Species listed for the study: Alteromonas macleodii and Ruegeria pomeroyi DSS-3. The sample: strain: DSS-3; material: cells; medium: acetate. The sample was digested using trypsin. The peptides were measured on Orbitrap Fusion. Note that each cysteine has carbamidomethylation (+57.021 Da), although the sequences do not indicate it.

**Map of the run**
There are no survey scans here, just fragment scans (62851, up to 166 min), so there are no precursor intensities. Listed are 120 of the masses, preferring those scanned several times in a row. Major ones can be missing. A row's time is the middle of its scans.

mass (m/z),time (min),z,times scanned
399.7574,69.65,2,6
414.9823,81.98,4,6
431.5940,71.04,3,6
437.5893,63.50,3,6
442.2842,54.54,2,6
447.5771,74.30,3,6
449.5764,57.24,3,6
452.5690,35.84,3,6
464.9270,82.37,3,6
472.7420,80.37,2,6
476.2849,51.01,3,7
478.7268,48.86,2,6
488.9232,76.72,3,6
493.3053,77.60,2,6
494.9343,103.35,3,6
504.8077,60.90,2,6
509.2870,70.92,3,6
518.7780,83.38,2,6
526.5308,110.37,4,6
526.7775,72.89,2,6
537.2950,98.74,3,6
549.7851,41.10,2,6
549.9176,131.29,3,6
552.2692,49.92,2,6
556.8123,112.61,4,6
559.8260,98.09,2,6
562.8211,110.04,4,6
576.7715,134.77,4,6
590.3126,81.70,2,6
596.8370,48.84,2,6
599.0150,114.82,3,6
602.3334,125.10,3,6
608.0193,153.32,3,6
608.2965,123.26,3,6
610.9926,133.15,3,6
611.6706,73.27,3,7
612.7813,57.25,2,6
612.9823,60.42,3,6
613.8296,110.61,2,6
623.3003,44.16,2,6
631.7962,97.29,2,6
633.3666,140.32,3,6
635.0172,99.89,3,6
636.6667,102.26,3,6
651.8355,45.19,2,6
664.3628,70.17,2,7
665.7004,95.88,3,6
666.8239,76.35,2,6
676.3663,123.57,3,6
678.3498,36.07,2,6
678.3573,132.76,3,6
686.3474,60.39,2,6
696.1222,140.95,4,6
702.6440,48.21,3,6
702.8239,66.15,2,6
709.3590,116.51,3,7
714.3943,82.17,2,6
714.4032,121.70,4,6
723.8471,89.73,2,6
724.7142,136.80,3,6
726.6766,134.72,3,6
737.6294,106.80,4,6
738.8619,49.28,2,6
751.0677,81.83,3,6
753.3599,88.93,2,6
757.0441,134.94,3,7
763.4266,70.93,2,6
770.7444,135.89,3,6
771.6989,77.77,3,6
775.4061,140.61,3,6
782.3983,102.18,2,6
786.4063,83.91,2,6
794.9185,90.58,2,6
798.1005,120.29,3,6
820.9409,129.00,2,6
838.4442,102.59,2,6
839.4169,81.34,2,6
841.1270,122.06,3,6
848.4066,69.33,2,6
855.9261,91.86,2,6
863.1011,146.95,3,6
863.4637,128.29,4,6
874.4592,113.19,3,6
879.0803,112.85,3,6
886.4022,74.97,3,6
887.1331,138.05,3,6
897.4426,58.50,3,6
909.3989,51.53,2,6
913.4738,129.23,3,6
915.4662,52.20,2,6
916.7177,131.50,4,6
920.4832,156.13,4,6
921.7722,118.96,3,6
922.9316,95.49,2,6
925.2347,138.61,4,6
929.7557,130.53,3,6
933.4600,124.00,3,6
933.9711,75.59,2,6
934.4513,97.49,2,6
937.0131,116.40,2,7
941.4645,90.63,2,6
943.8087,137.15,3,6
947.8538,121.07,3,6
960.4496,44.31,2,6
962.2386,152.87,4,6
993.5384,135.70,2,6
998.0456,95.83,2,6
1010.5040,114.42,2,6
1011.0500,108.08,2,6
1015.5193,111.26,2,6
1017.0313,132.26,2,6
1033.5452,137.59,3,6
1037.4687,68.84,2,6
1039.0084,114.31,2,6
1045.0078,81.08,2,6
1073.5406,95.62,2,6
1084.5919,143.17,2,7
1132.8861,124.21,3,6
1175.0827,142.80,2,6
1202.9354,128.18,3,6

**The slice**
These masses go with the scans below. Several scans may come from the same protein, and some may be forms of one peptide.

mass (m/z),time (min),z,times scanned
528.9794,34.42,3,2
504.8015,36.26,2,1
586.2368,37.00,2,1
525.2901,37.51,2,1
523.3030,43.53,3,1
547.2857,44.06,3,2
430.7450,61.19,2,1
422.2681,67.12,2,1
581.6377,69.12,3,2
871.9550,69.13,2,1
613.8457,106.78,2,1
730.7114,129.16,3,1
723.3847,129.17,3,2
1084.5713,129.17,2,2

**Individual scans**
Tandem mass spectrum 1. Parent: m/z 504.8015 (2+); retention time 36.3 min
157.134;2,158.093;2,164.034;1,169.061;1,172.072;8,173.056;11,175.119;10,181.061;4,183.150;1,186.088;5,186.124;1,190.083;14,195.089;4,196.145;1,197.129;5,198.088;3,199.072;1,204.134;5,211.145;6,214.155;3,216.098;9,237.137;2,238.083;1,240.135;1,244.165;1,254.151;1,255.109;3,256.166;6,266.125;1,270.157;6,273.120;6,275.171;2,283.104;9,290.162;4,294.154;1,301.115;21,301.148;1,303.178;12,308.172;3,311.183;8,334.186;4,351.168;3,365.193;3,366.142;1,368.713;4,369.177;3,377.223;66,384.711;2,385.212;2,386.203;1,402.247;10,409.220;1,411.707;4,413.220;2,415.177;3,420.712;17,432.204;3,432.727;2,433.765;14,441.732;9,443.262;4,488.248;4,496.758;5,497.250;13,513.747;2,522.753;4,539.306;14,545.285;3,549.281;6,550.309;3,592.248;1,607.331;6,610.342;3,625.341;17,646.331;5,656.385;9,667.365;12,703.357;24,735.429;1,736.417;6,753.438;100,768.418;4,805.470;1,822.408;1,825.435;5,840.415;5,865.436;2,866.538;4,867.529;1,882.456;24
Top hit: AALPGRPAAGK (99%)
Protein: peptidoglycan glycosyltransferase (SPO3725, Q5LM39)
Fragment matches: y2 (204.134), y3 (275.171), y5 (443.262), y7 (656.385), y8 (753.438), y8(2+) (377.223), y9(2+) (433.765), b3 (256.166), b9 (805.470), y2-H2O (186.124), y8-NH3 (736.417), y8-NH3(2+) (368.713), internal PAA (240.135), internal PGR (311.183), internal PGRPAA (550.309)
Apparently also in the isolation window: AVHGTLPCR/2 at m/z 505.76, with y1 (175.119), b3 (308.172), b4 (365.193), y3 (432.204), y4 (545.285), y5 (646.331), y6 (703.357), y7 (840.415)

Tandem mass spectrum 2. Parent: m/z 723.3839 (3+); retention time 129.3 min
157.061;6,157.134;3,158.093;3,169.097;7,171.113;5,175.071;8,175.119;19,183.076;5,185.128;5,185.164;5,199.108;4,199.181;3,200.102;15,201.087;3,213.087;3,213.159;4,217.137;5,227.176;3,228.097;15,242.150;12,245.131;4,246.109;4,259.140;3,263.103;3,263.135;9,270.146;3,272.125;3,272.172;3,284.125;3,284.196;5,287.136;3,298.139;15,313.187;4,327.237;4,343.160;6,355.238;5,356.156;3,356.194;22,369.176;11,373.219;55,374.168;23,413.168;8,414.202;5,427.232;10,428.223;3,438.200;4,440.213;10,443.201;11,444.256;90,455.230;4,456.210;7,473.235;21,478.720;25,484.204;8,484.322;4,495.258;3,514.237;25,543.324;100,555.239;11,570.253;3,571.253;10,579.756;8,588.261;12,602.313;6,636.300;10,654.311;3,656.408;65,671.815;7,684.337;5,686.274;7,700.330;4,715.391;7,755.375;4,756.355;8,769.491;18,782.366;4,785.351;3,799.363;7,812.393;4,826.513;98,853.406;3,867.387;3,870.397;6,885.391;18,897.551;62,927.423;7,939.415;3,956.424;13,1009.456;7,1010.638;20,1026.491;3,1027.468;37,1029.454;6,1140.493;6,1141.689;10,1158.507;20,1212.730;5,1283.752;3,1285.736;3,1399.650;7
Top hit: SSAQVDPAEAAMLAGLLVAPTR (99%)
Protein: peptidoglycan glycosyltransferase (SPO3725, Q5LM39)
Fragment matches: y1 (175.119), y3 (373.219), y4 (444.256), y5 (543.324), y6 (656.408), y7 (769.491), y8 (826.513), y9 (897.551), y10 (1010.638), y13 (1283.752), b2 (175.071), b3 (246.109), b4 (374.168), b5 (473.235), b6 (588.261), b8 (756.355), b9 (885.391), b10 (956.424), b11 (1027.468), b12 (1158.507), b15 (1399.650), y1-NH3 (158.093), y2-NH3 (259.140), y3-NH3 (356.194), y4-NH3 (427.232), b2-H2O (157.061), b3-H2O (228.097), b4-H2O (356.156), b5-NH3 (456.210), b6-H2O (570.253), b9-H2O (867.387), b11-H2O (1009.456), b12-H2O (1140.493), internal LA-CO (157.134), internal PA (169.097), internal GL (171.113), internal AE-H2O (183.076), internal LA (185.128), internal LV-CO (185.164), internal PT (199.108), internal LL-CO (199.181), internal AQ (200.102), internal AE (201.087), internal DP (213.087), internal LV (213.159), internal ML-CO (217.137), internal LL (227.176), internal LAG (242.150), internal ML (245.131), internal APT (270.146), internal AEA (272.125), internal DPA (284.125), internal GLL (284.196), internal SAQ (287.136), internal PAE (298.139), internal QVD (343.160), internal PAEA (369.176), internal DPAE (413.168), internal QVDP (440.213), internal PAEAAM (571.253)

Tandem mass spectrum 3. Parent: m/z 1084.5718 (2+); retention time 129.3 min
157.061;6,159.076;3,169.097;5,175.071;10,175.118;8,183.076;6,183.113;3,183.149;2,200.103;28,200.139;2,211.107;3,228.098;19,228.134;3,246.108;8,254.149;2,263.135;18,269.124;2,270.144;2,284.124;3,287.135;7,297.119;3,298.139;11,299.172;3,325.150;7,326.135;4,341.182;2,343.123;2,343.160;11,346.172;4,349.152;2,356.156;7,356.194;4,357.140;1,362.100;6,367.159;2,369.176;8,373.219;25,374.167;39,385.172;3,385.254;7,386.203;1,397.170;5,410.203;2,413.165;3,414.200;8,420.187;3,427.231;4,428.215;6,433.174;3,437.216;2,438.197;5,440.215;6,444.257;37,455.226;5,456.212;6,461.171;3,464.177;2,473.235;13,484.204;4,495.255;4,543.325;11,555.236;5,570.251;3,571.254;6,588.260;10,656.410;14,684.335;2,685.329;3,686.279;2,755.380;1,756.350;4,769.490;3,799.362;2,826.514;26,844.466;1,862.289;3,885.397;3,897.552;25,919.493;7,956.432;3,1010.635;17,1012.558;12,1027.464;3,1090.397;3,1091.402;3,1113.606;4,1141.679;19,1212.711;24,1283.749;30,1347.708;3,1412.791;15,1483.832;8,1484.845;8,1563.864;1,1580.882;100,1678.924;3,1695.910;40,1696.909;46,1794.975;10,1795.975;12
The same neutral mass as scan 2, in a different charge state and at about the same time. The peaks in common include scan 2's y4, y5, y6, y7, y8, y9, y10 and y13.
Top hit: SSAQVDPAEAAMLAGLLVAPTR (99%)
Protein: peptidoglycan glycosyltransferase (SPO3725, Q5LM39)
Fragment matches: y1 (175.118), y3 (373.219), y4 (444.257), y5 (543.325), y6 (656.410), y7 (769.490), y8 (826.514), y9 (897.552), y10 (1010.635), y11 (1141.679), y12 (1212.711), y13 (1283.749), y14 (1412.791), y15 (1483.832), y16 (1580.882), y17 (1695.910), y18 (1794.975), b2 (175.071), b3 (246.108), b4 (374.167), b5 (473.235), b6 (588.260), b8 (756.350), b9 (885.397), b10 (956.432), b11 (1027.464), y3-NH3 (356.194), y4-NH3 (427.231), y16-NH3 (1563.864), b2-H2O (157.061), b3-H2O (228.098), b4-H2O (356.156), b4-NH3 (357.140), b5-H2O (455.226), b5-NH3 (456.212), b6-H2O (570.251), a4 (346.172), internal SA (159.076), internal PA (169.097), internal AQ (200.103), internal QV-CO (200.139), internal QV (228.134), internal SAQ-H2O (269.124), internal APT (270.144), internal DPA (284.124), internal SAQ (287.135), internal PAE (298.139), internal AQV (299.172), internal QVD (343.160), internal PAEA (369.176), internal SAQV (386.203), internal DPAE (413.165), internal AQVD (414.200), internal QVDP (440.215), internal PAEAAM (571.254), y15 13C (1484.845), y17 13C (1696.909), y18 13C (1795.975)

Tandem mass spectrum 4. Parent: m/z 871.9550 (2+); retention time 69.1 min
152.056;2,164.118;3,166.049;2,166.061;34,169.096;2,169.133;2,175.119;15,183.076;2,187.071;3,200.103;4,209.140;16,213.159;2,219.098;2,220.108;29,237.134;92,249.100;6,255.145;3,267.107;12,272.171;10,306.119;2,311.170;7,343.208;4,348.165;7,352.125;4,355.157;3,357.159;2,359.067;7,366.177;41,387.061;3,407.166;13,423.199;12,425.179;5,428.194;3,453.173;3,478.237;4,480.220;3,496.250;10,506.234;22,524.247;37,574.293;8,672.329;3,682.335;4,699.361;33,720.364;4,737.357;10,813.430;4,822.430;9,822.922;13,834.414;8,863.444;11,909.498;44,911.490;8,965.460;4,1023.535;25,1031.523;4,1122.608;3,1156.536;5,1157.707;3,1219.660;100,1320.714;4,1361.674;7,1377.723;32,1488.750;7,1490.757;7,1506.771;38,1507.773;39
Top hit: VHEGTPVNPLPMQAPR (99%)
Protein: peptidoglycan glycosyltransferase (SPO3725, Q5LM39)
Fragment matches: y1 (175.119), y2 (272.171), y3 (343.208), y6 (699.361), y8 (909.498), y9 (1023.535), y10 (1122.608), y11 (1219.660), y12 (1320.714), y13 (1377.723), y14 (1506.771), b2 (237.134), b3 (366.177), b4 (423.199), b5 (524.247), b7 (720.364), b8 (834.414), y2-NH3 (255.145), y6-NH3 (682.335), y14-H2O (1488.750), b3-H2O (348.165), b5-H2O (506.234), a2 (209.140), a5 (496.250), parent-NH3(2+) (863.444), internal AP (169.096), internal EG (187.071), internal QA (200.103), internal HE-H2O (249.100), internal HE (267.107), internal PVN (311.170), internal PMQ (357.159), internal HEGT (425.179), internal PMQA (428.194), y14 13C (1507.773)

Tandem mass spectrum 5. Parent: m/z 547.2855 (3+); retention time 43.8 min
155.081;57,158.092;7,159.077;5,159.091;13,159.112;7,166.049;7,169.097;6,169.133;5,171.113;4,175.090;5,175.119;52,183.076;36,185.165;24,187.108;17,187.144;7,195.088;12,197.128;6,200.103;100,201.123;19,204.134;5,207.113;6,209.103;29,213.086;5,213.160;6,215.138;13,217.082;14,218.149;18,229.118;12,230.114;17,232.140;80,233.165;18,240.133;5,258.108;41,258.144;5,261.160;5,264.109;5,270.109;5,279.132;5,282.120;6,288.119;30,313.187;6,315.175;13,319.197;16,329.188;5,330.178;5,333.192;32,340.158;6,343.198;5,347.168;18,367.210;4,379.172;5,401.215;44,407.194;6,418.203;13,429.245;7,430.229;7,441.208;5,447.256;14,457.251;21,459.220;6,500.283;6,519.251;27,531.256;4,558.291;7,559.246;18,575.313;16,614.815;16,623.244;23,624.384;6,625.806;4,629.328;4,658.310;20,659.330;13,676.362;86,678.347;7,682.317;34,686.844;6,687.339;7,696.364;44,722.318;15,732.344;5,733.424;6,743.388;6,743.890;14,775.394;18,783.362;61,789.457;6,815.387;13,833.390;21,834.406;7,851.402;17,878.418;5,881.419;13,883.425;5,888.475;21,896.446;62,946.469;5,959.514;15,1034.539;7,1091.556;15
Top hit: GPLSGHGGSTITQQTAK (99%)
Protein: peptidoglycan glycosyltransferase (SPO3725, Q5LM39)
Fragment matches: y2 (218.149), y3 (319.197), y4 (447.256), y5 (575.313), y6 (676.362), y10 (1034.539), y11 (1091.556), y12(2+) (614.815), y14(2+) (686.844), y15(2+) (743.388), b2 (155.081), b10 (851.402), y2-NH3 (201.123), y4-H2O (429.245), y4-NH3 (430.229), y5-NH3 (558.291), y6-NH3 (659.330), y9-H2O (959.514), b9-H2O (732.344), b10-H2O (833.390), b11-H2O (946.469), internal LSG-H2O (240.133), internal LSG (258.144), internal SGH-H2O (264.109), internal SGH (282.120), internal ITQ (343.198), internal TQQT (459.220), y14(2+) 13C (687.339)
Apparently also in the isolation window: AQITYTADGR/2 at m/z 548.27, with y1 (175.119), b2 (200.103), y2 (232.140), b3 (313.187), y3 (347.168), y4 (418.203), y5 (519.251), b6 (678.347), y6 (682.317), y7 (783.362), y8 (896.446)

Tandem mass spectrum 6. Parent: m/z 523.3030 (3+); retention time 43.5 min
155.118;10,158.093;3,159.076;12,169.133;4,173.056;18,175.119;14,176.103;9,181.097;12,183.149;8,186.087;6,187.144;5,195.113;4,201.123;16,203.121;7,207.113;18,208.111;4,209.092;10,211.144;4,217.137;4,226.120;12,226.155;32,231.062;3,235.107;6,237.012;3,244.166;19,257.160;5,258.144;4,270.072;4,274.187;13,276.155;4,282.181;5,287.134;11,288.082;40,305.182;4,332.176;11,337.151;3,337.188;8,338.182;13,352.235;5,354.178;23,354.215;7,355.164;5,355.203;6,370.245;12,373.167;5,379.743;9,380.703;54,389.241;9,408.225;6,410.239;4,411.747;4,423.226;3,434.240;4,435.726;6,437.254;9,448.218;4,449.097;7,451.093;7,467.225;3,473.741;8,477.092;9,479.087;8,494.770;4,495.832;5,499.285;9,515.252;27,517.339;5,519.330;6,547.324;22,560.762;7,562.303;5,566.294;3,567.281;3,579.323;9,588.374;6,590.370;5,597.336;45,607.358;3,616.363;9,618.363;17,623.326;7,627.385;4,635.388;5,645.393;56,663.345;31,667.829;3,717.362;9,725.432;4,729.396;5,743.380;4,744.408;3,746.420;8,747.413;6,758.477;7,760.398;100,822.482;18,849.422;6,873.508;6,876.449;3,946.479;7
Top hit: [-17.0265]-QPKPIAQPKPQQPK (99%)
Protein: peptidoglycan glycosyltransferase (SPO3725, Q5LM39)
Fragment matches: y2 (244.166), y5 (597.336), y6 (725.432), y7 (822.482), y7(2+) (411.747), y11(2+) (616.363), b2 (209.092), b3 (337.188), b4 (434.240), b5 (547.324), b6 (618.363), b7 (746.420), y2-H2O (226.155), y3-H2O (354.215), b7-NH3 (729.396), a2 (181.097), a5 (519.330), a6 (590.370)
Apparently also in the isolation window: TGQPPVEYR/2 at m/z 523.77, with b2 (159.076), y1 (175.119), b3 (287.134), y2 (338.182), y3 (467.225), y4 (566.294), y5 (663.345), y6 (760.398)

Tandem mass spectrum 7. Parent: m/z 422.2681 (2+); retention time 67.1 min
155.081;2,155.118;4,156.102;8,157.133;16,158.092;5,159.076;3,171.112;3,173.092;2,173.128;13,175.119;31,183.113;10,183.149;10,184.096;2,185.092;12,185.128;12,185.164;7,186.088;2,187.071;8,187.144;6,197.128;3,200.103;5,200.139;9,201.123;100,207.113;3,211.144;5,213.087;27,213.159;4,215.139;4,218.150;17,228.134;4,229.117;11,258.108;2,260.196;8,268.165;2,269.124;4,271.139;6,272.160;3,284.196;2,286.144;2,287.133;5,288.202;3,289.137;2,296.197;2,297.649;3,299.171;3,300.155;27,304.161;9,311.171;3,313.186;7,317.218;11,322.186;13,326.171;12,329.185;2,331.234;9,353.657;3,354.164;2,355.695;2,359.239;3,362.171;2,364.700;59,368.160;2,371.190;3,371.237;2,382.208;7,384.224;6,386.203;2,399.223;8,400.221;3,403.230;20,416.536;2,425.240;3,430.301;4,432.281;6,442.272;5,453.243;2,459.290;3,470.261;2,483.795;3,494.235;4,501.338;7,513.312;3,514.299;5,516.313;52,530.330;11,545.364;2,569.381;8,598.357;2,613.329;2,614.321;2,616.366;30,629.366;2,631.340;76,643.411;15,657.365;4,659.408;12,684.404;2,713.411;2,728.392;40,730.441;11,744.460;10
Top hit: VTLAQALK (99%)
Protein: peptidoglycan glycosyltransferase (SPO3725, Q5LM39)
Fragment matches: y2 (260.196), y3 (331.234), y4 (459.290), y5 (530.330), y6 (643.411), y7 (744.460), b2 (201.123), b2-H2O (183.113), b3-H2O (296.197), a2 (173.128), internal AQA (271.139), internal LAQ (313.186), internal LAQA (384.224)
Apparently also in the isolation window: LPDLVER/2 at m/z 421.24, with y1 (175.119), b2 (211.144), y2 (304.161), b3 (326.171), y3 (403.230), y4 (516.313), y5 (631.340), y6 (728.392)

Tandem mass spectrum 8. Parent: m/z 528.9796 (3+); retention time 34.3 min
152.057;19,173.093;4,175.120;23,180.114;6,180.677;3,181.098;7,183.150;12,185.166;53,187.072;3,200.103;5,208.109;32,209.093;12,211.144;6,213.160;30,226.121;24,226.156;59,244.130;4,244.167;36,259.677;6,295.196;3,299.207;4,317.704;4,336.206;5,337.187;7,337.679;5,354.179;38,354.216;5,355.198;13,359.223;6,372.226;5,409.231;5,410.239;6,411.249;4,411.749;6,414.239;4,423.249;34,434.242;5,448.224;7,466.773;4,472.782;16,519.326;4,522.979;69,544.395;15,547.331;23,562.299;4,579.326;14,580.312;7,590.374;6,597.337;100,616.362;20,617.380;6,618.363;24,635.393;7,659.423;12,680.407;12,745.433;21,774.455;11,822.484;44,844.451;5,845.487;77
Compared with scan 6, this peptide measures about 17.03 Da heavier. The peaks in common include scan 6's y2, y5, y7, y7(2+) and y11(2+). Shifted by that mass: that scan's b2 to 226.121, b3 to 354.216, b6 to 635.393.
Top hit: QPKPIAQPKPQQPK (99%)
Protein: peptidoglycan glycosyltransferase (SPO3725, Q5LM39)
Fragment matches: y2 (244.167), y3 (372.226), y5 (597.337), y7 (822.484), y7(2+) (411.749), y11(2+) (616.362), y12(2+) (680.407), b2 (226.121), b3 (354.216), b6 (635.393), y2-H2O (226.156), y3-NH3 (355.198), y5-NH3 (580.312), b2-H2O (208.109), b2-NH3 (209.093), b3-H2O (336.206), b3-NH3 (337.187), b4-NH3 (434.242), b5-NH3 (547.331), b6-H2O (617.380), b6-NH3 (618.363), b7-H2O (745.433), parent-H2O(3+) (522.979), internal PI-CO (183.150), internal AQ (200.103), internal PI (211.144), internal PQQ (354.179), internal PIAQ (410.239), internal PKPQQ (579.326)

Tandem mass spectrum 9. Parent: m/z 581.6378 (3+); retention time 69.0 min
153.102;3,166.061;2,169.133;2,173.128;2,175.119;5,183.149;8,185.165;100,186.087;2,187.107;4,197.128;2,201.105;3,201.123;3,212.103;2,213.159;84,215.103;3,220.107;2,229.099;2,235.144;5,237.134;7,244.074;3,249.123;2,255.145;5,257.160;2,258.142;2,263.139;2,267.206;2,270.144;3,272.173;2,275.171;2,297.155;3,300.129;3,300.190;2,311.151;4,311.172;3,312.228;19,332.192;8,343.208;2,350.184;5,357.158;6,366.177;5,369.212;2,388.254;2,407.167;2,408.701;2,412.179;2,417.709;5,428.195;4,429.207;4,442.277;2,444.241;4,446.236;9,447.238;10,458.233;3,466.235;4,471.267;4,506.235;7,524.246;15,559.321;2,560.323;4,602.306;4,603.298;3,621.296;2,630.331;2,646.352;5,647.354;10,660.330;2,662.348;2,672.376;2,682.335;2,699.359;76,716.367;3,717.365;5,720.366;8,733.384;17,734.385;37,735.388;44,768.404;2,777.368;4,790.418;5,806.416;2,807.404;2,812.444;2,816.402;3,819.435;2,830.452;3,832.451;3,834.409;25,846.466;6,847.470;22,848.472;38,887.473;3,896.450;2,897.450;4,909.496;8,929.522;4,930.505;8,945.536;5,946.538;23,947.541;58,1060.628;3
Same neutral mass as scan 4, in a different charge state and at about the same time. Recurring here: scan 4's b5, b7, b8, y1, y2, y3, y6 and y8.
Top hit: VHEGTPVNPLPMQAPR (99%)
Protein: peptidoglycan glycosyltransferase (SPO3725, Q5LM39)
Fragment matches: y1 (175.119), y2 (272.173), y3 (343.208), y4 (471.267), y5 (602.306), y6 (699.359), y6(2+) (350.184), y7 (812.444), y8 (909.496), b2 (237.134), b3 (366.177), b4(2+) (212.103), b5 (524.246), b6 (621.296), b6(2+) (311.151), b7 (720.366), b8 (834.409), b8(2+) (417.709), b9(2+) (466.235), y2-NH3 (255.145), y6-NH3 (682.335), b5-H2O (506.235), b8-H2O (816.402), b8-H2O(2+) (408.701), a8 (806.416), internal QAP (297.155), internal PVN (311.172), internal PMQ (357.158), internal PMQA (428.195)

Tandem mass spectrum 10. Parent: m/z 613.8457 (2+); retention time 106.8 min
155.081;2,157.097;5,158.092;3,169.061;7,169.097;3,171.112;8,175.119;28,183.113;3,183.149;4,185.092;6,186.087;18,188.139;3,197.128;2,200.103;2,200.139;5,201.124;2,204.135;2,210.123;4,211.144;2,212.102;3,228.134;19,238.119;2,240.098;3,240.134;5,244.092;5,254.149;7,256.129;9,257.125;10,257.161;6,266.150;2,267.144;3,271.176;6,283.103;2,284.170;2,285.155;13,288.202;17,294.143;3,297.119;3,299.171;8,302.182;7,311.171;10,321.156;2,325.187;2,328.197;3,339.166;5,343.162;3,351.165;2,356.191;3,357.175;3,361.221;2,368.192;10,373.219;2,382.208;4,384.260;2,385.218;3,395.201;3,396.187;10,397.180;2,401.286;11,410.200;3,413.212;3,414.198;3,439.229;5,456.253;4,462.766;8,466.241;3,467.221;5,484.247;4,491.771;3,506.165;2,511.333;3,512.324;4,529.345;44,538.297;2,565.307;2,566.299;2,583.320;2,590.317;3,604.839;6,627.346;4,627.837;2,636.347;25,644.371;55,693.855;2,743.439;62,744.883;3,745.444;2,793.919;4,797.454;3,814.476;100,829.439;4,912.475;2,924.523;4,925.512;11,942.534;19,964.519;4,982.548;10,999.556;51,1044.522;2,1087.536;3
Top hit: GGLGQAVDQLLR (99%)
Protein: peptidoglycan glycosyltransferase (SPO3725, Q5LM39)
Fragment matches: y1 (175.119), y2 (288.202), y3 (401.286), y4 (529.345), y5 (644.371), y6 (743.439), y7 (814.476), y8 (942.534), y9 (999.556), b3 (228.134), b4 (285.155), b5 (413.212), b6 (484.247), b7 (583.320), y1-NH3 (158.092), y2-NH3 (271.176), y3-NH3 (384.260), y4-H2O (511.333), y5-NH3 (627.346), y7-NH3 (797.454), y8-H2O (924.523), y8-NH3 (925.512), y8-H2O(2+) (462.766), y9-NH3(2+) (491.771), b3-H2O (210.123), b4-H2O (267.144), b5-H2O (395.201), b5-NH3 (396.187), b6-H2O (466.241), b6-NH3 (467.221), b7-H2O (565.307), a3 (200.139), a4 (257.161), a5 (385.218), a6 (456.253), parent-H2O(2+) (604.839), internal GL (171.112), internal GQ (186.087), internal QA (200.103), internal DQ (244.092), internal GQA (257.125), internal LGQ (299.171), internal VDQ (343.162), internal GLGQ (356.191), internal DQL (357.175), internal QAVD (414.198)

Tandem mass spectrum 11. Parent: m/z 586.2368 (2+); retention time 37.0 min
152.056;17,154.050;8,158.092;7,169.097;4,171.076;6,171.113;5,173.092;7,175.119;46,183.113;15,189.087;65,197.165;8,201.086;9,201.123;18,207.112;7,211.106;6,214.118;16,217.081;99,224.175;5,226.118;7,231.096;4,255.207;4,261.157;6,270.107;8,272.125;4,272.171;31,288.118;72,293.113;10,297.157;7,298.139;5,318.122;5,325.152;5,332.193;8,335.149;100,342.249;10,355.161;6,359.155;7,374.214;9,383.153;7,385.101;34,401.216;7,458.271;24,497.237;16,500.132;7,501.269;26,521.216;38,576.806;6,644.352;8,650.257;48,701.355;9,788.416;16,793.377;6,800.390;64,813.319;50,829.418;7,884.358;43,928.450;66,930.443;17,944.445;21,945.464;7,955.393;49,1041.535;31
Top hit: SEAAYEADCR (99%)
Protein: peptidoglycan glycosyltransferase (SPO3725, Q5LM39)
Fragment matches: y1 (175.119), y2 (335.149), y4 (521.216), y5 (650.257), y6 (813.319), y7 (884.358), y8 (955.393), b2 (217.081), b3 (288.118), b4 (359.155), y1-NH3 (158.092), y2-NH3 (318.122), b3-H2O (270.107), a2 (189.087), internal EA-CO (173.092), internal EA (201.086), internal EAA (272.125), internal YE (293.113)
Apparently also in the isolation window: KLGAPAEEAGAR/2 at m/z 585.32, with y4 (374.214), y8 (800.390), y10 (928.450), y11 (1041.535)

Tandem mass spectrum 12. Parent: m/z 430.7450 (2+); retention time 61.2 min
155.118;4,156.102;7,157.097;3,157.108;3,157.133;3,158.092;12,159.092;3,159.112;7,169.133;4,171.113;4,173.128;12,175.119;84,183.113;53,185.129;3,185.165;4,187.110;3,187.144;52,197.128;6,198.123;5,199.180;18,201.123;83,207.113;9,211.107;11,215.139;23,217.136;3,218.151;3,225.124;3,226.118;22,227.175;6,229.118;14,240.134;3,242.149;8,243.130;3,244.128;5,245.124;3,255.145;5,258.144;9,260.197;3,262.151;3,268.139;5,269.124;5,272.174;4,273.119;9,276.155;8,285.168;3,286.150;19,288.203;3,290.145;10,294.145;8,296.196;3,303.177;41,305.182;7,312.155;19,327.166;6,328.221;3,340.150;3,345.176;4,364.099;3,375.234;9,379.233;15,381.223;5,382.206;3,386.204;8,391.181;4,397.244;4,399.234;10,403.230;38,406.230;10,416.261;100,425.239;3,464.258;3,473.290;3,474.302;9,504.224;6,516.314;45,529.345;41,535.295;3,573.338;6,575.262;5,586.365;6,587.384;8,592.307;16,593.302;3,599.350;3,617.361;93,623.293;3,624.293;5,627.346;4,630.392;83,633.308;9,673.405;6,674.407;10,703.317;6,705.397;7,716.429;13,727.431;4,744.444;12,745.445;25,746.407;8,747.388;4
Top hit: GSVTLLDR (99%)
Protein: peptidoglycan glycosyltransferase (SPO3725, Q5LM39)
Fragment matches: y1 (175.119), y2 (290.145), y3 (403.230), y4 (516.314), y5 (617.361), y6 (716.429), b3 (244.128), b4 (345.176), y1-H2O (157.108), y1-NH3 (158.092), y2-NH3 (273.119), y3-NH3 (386.204), y5-H2O (599.350), b3-H2O (226.118), b4-H2O (327.166), internal TLL (328.221)

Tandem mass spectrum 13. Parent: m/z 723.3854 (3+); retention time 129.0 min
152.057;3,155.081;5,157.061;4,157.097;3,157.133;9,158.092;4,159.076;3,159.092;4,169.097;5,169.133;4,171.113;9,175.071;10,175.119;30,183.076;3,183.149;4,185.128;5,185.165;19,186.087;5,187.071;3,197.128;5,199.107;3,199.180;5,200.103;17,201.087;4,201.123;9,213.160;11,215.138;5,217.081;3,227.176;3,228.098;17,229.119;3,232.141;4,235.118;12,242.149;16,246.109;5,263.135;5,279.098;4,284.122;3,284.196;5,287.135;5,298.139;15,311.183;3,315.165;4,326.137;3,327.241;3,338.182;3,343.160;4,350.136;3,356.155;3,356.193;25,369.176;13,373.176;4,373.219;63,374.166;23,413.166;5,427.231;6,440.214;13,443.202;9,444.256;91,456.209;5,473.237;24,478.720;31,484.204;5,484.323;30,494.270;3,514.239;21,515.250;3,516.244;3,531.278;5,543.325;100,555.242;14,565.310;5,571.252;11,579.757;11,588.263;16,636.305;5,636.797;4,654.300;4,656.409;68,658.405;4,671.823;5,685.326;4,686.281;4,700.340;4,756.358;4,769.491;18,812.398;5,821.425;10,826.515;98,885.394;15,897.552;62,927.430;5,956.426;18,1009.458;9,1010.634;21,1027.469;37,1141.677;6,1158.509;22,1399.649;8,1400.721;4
Same precursor as scan 2 and at about the same time. Recurring here: that scan's y3, y4, y5, y6, y7, y8, y9 and y10.
Top hit: SSAQVDPAEAAMLAGLLVAPTR (99%)
Protein: peptidoglycan glycosyltransferase (SPO3725, Q5LM39)
Fragment matches: y1 (175.119), y3 (373.219), y4 (444.256), y5 (543.325), y6 (656.409), y7 (769.491), y8 (826.515), y9 (897.552), y10 (1010.634), y11 (1141.677), b2 (175.071), b3 (246.109), b4 (374.166), b5 (473.237), b6 (588.263), b8 (756.358), b9 (885.394), b10 (956.426), b11 (1027.469), b12 (1158.509), b15 (1399.649), y1-NH3 (158.092), y3-NH3 (356.193), y4-NH3 (427.231), b2-H2O (157.061), b3-H2O (228.098), b4-H2O (356.155), b5-NH3 (456.209), b11-H2O (1009.458), internal LA-CO (157.133), internal SA (159.076), internal PA (169.097), internal GL (171.113), internal AE-H2O (183.076), internal LA (185.128), internal LV-CO (185.165), internal PT (199.107), internal LL-CO (199.180), internal AQ (200.103), internal AE (201.087), internal LV (213.160), internal LL (227.176), internal LAG (242.149), internal DPA (284.122), internal GLL (284.196), internal SAQ (287.135), internal PAE (298.139), internal QVD (343.160), internal PAEA (369.176), internal DPAE (413.166), internal QVDP (440.214), internal PAEAAM (571.252)

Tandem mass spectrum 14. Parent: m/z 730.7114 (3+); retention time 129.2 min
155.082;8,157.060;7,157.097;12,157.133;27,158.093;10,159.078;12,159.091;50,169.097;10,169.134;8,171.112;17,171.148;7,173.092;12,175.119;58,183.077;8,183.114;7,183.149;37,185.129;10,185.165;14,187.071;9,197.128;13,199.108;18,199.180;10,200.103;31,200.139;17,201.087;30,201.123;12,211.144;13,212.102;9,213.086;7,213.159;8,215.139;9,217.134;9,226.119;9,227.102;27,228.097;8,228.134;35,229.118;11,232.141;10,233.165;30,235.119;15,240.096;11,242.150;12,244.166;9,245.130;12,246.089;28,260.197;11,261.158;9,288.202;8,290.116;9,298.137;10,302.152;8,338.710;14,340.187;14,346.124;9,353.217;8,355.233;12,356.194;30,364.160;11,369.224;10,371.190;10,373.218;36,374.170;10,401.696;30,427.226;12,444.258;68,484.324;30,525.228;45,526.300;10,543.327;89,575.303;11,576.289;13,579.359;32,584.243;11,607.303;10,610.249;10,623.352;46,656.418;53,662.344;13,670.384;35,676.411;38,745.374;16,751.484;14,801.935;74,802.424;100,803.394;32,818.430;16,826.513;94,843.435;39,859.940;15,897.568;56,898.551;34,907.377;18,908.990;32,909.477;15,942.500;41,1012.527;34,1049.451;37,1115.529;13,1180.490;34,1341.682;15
Against scan 13, this peptide measures about 21.98 Da heavier. Shared peaks include scan 13's b4, y1, y3, y4, y5, y6, y8 and y9. Moved by the same mass: that scan's b9 to 907.377, b11 to 1049.451, b12 to 1180.490.
Top hit: SSAQVDPAEAAMLAGLLVAPTR and a sodium ion in place of a proton (+21.982 Da), position not fixed by the fragments (90%)
Protein: peptidoglycan glycosyltransferase (SPO3725, Q5LM39)
Fragment matches: y1 (175.119), y3 (373.218), y4 (444.258), y5 (543.327), y6 (656.418), y8 (826.513), y9 (897.568), y16(2+) (801.935), y18(2+) (908.990), b4 (374.170), b9 (907.377), b11 (1049.451), b12 (1180.490), y1-NH3 (158.093), y3-NH3 (356.194), y4-NH3 (427.226), y5-NH3 (526.300), y7-H2O (751.484), b2-H2O (157.060), b3-H2O (228.097), internal LAG (242.150), internal LAGL (355.233)

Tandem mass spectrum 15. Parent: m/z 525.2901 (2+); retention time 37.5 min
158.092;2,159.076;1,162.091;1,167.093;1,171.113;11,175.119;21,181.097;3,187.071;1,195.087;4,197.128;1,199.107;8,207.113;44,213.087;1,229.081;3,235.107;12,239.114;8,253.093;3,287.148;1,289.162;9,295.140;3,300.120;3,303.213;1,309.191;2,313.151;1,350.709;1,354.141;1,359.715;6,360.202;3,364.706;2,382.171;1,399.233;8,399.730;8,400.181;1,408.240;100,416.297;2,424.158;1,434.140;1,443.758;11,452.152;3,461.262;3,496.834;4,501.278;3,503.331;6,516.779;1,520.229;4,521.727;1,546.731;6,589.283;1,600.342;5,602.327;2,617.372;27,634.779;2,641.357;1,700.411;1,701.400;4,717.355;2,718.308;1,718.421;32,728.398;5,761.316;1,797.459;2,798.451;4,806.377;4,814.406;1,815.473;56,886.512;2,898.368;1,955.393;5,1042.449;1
Top hit: YAPTNSLKR (99%)
Protein: peptidoglycan glycosyltransferase (SPO3725, Q5LM39)
Fragment matches: y1 (175.119), y2 (303.213), y3 (416.297), y4 (503.331), y5 (617.372), y5(2+) (309.191), y6 (718.421), y6(2+) (359.715), y7 (815.473), y7(2+) (408.240), y8 (886.512), y8(2+) (443.758), b2 (235.107), y1-NH3 (158.092), y5-NH3 (600.342), y6-H2O (700.411), y6-NH3 (701.400), y6-H2O(2+) (350.709), y7-H2O (797.459), y7-NH3 (798.451), y7-H2O(2+) (399.233), y7-NH3(2+) (399.730), a2 (207.113), parent-NH3(2+) (516.779), internal PT-CO (171.113), internal PT-H2O (181.097), internal PT (199.107), internal PTN-H2O (295.140), internal PTN (313.151), internal PTNS (400.181), internal PTNSLK (641.357)
Apparently also in the isolation window: DAHTDRSTASHVPDTPQTR/4 at m/z 523.75, with b2 (187.071), y4 (501.278), y5 (602.327), y6 (717.355), y7 (814.406), b10 (1042.449)

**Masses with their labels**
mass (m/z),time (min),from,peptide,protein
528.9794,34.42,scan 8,QPKPIAQPKPQQPK,peptidoglycan glycosyltransferase (Q5LM39)
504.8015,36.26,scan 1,AALPGRPAAGK,peptidoglycan glycosyltransferase (Q5LM39)
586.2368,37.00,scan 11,SEAAYEADCR,peptidoglycan glycosyltransferase (Q5LM39)
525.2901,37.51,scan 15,YAPTNSLKR,peptidoglycan glycosyltransferase (Q5LM39)
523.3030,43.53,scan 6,[-17.0265]-QPKPIAQPKPQQPK,peptidoglycan glycosyltransferase (Q5LM39)
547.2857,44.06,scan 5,GPLSGHGGSTITQQTAK,peptidoglycan glycosyltransferase (Q5LM39)
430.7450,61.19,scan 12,GSVTLLDR,peptidoglycan glycosyltransferase (Q5LM39)
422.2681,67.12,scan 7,VTLAQALK,peptidoglycan glycosyltransferase (Q5LM39)
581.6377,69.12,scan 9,VHEGTPVNPLPMQAPR,peptidoglycan glycosyltransferase (Q5LM39)
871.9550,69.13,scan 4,VHEGTPVNPLPMQAPR,peptidoglycan glycosyltransferase (Q5LM39)
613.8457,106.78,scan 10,GGLGQAVDQLLR,peptidoglycan glycosyltransferase (Q5LM39)
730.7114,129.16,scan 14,SSAQVDPAEAAMLAGLLVAPTR with a sodium ion in place of a proton (+21.982 Da) (unlocalised),peptidoglycan glycosyltransferase (Q5LM39)
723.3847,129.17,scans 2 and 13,SSAQVDPAEAAMLAGLLVAPTR,peptidoglycan glycosyltransferase (Q5LM39)
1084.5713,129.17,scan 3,SSAQVDPAEAAMLAGLLVAPTR,peptidoglycan glycosyltransferase (Q5LM39)

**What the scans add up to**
- Scans 1, 2, 3, 4, 5, 6, 7, 8, 9, 10, 11, 12, 13, 14 and 15: 10 peptides of peptidoglycan glycosyltransferase (SPO3725, Q5LM39). These scans cover residues 177-184, 245-261, 276-285, 339-369, 555-562, 679-689 and 742-783 of its 788 residues.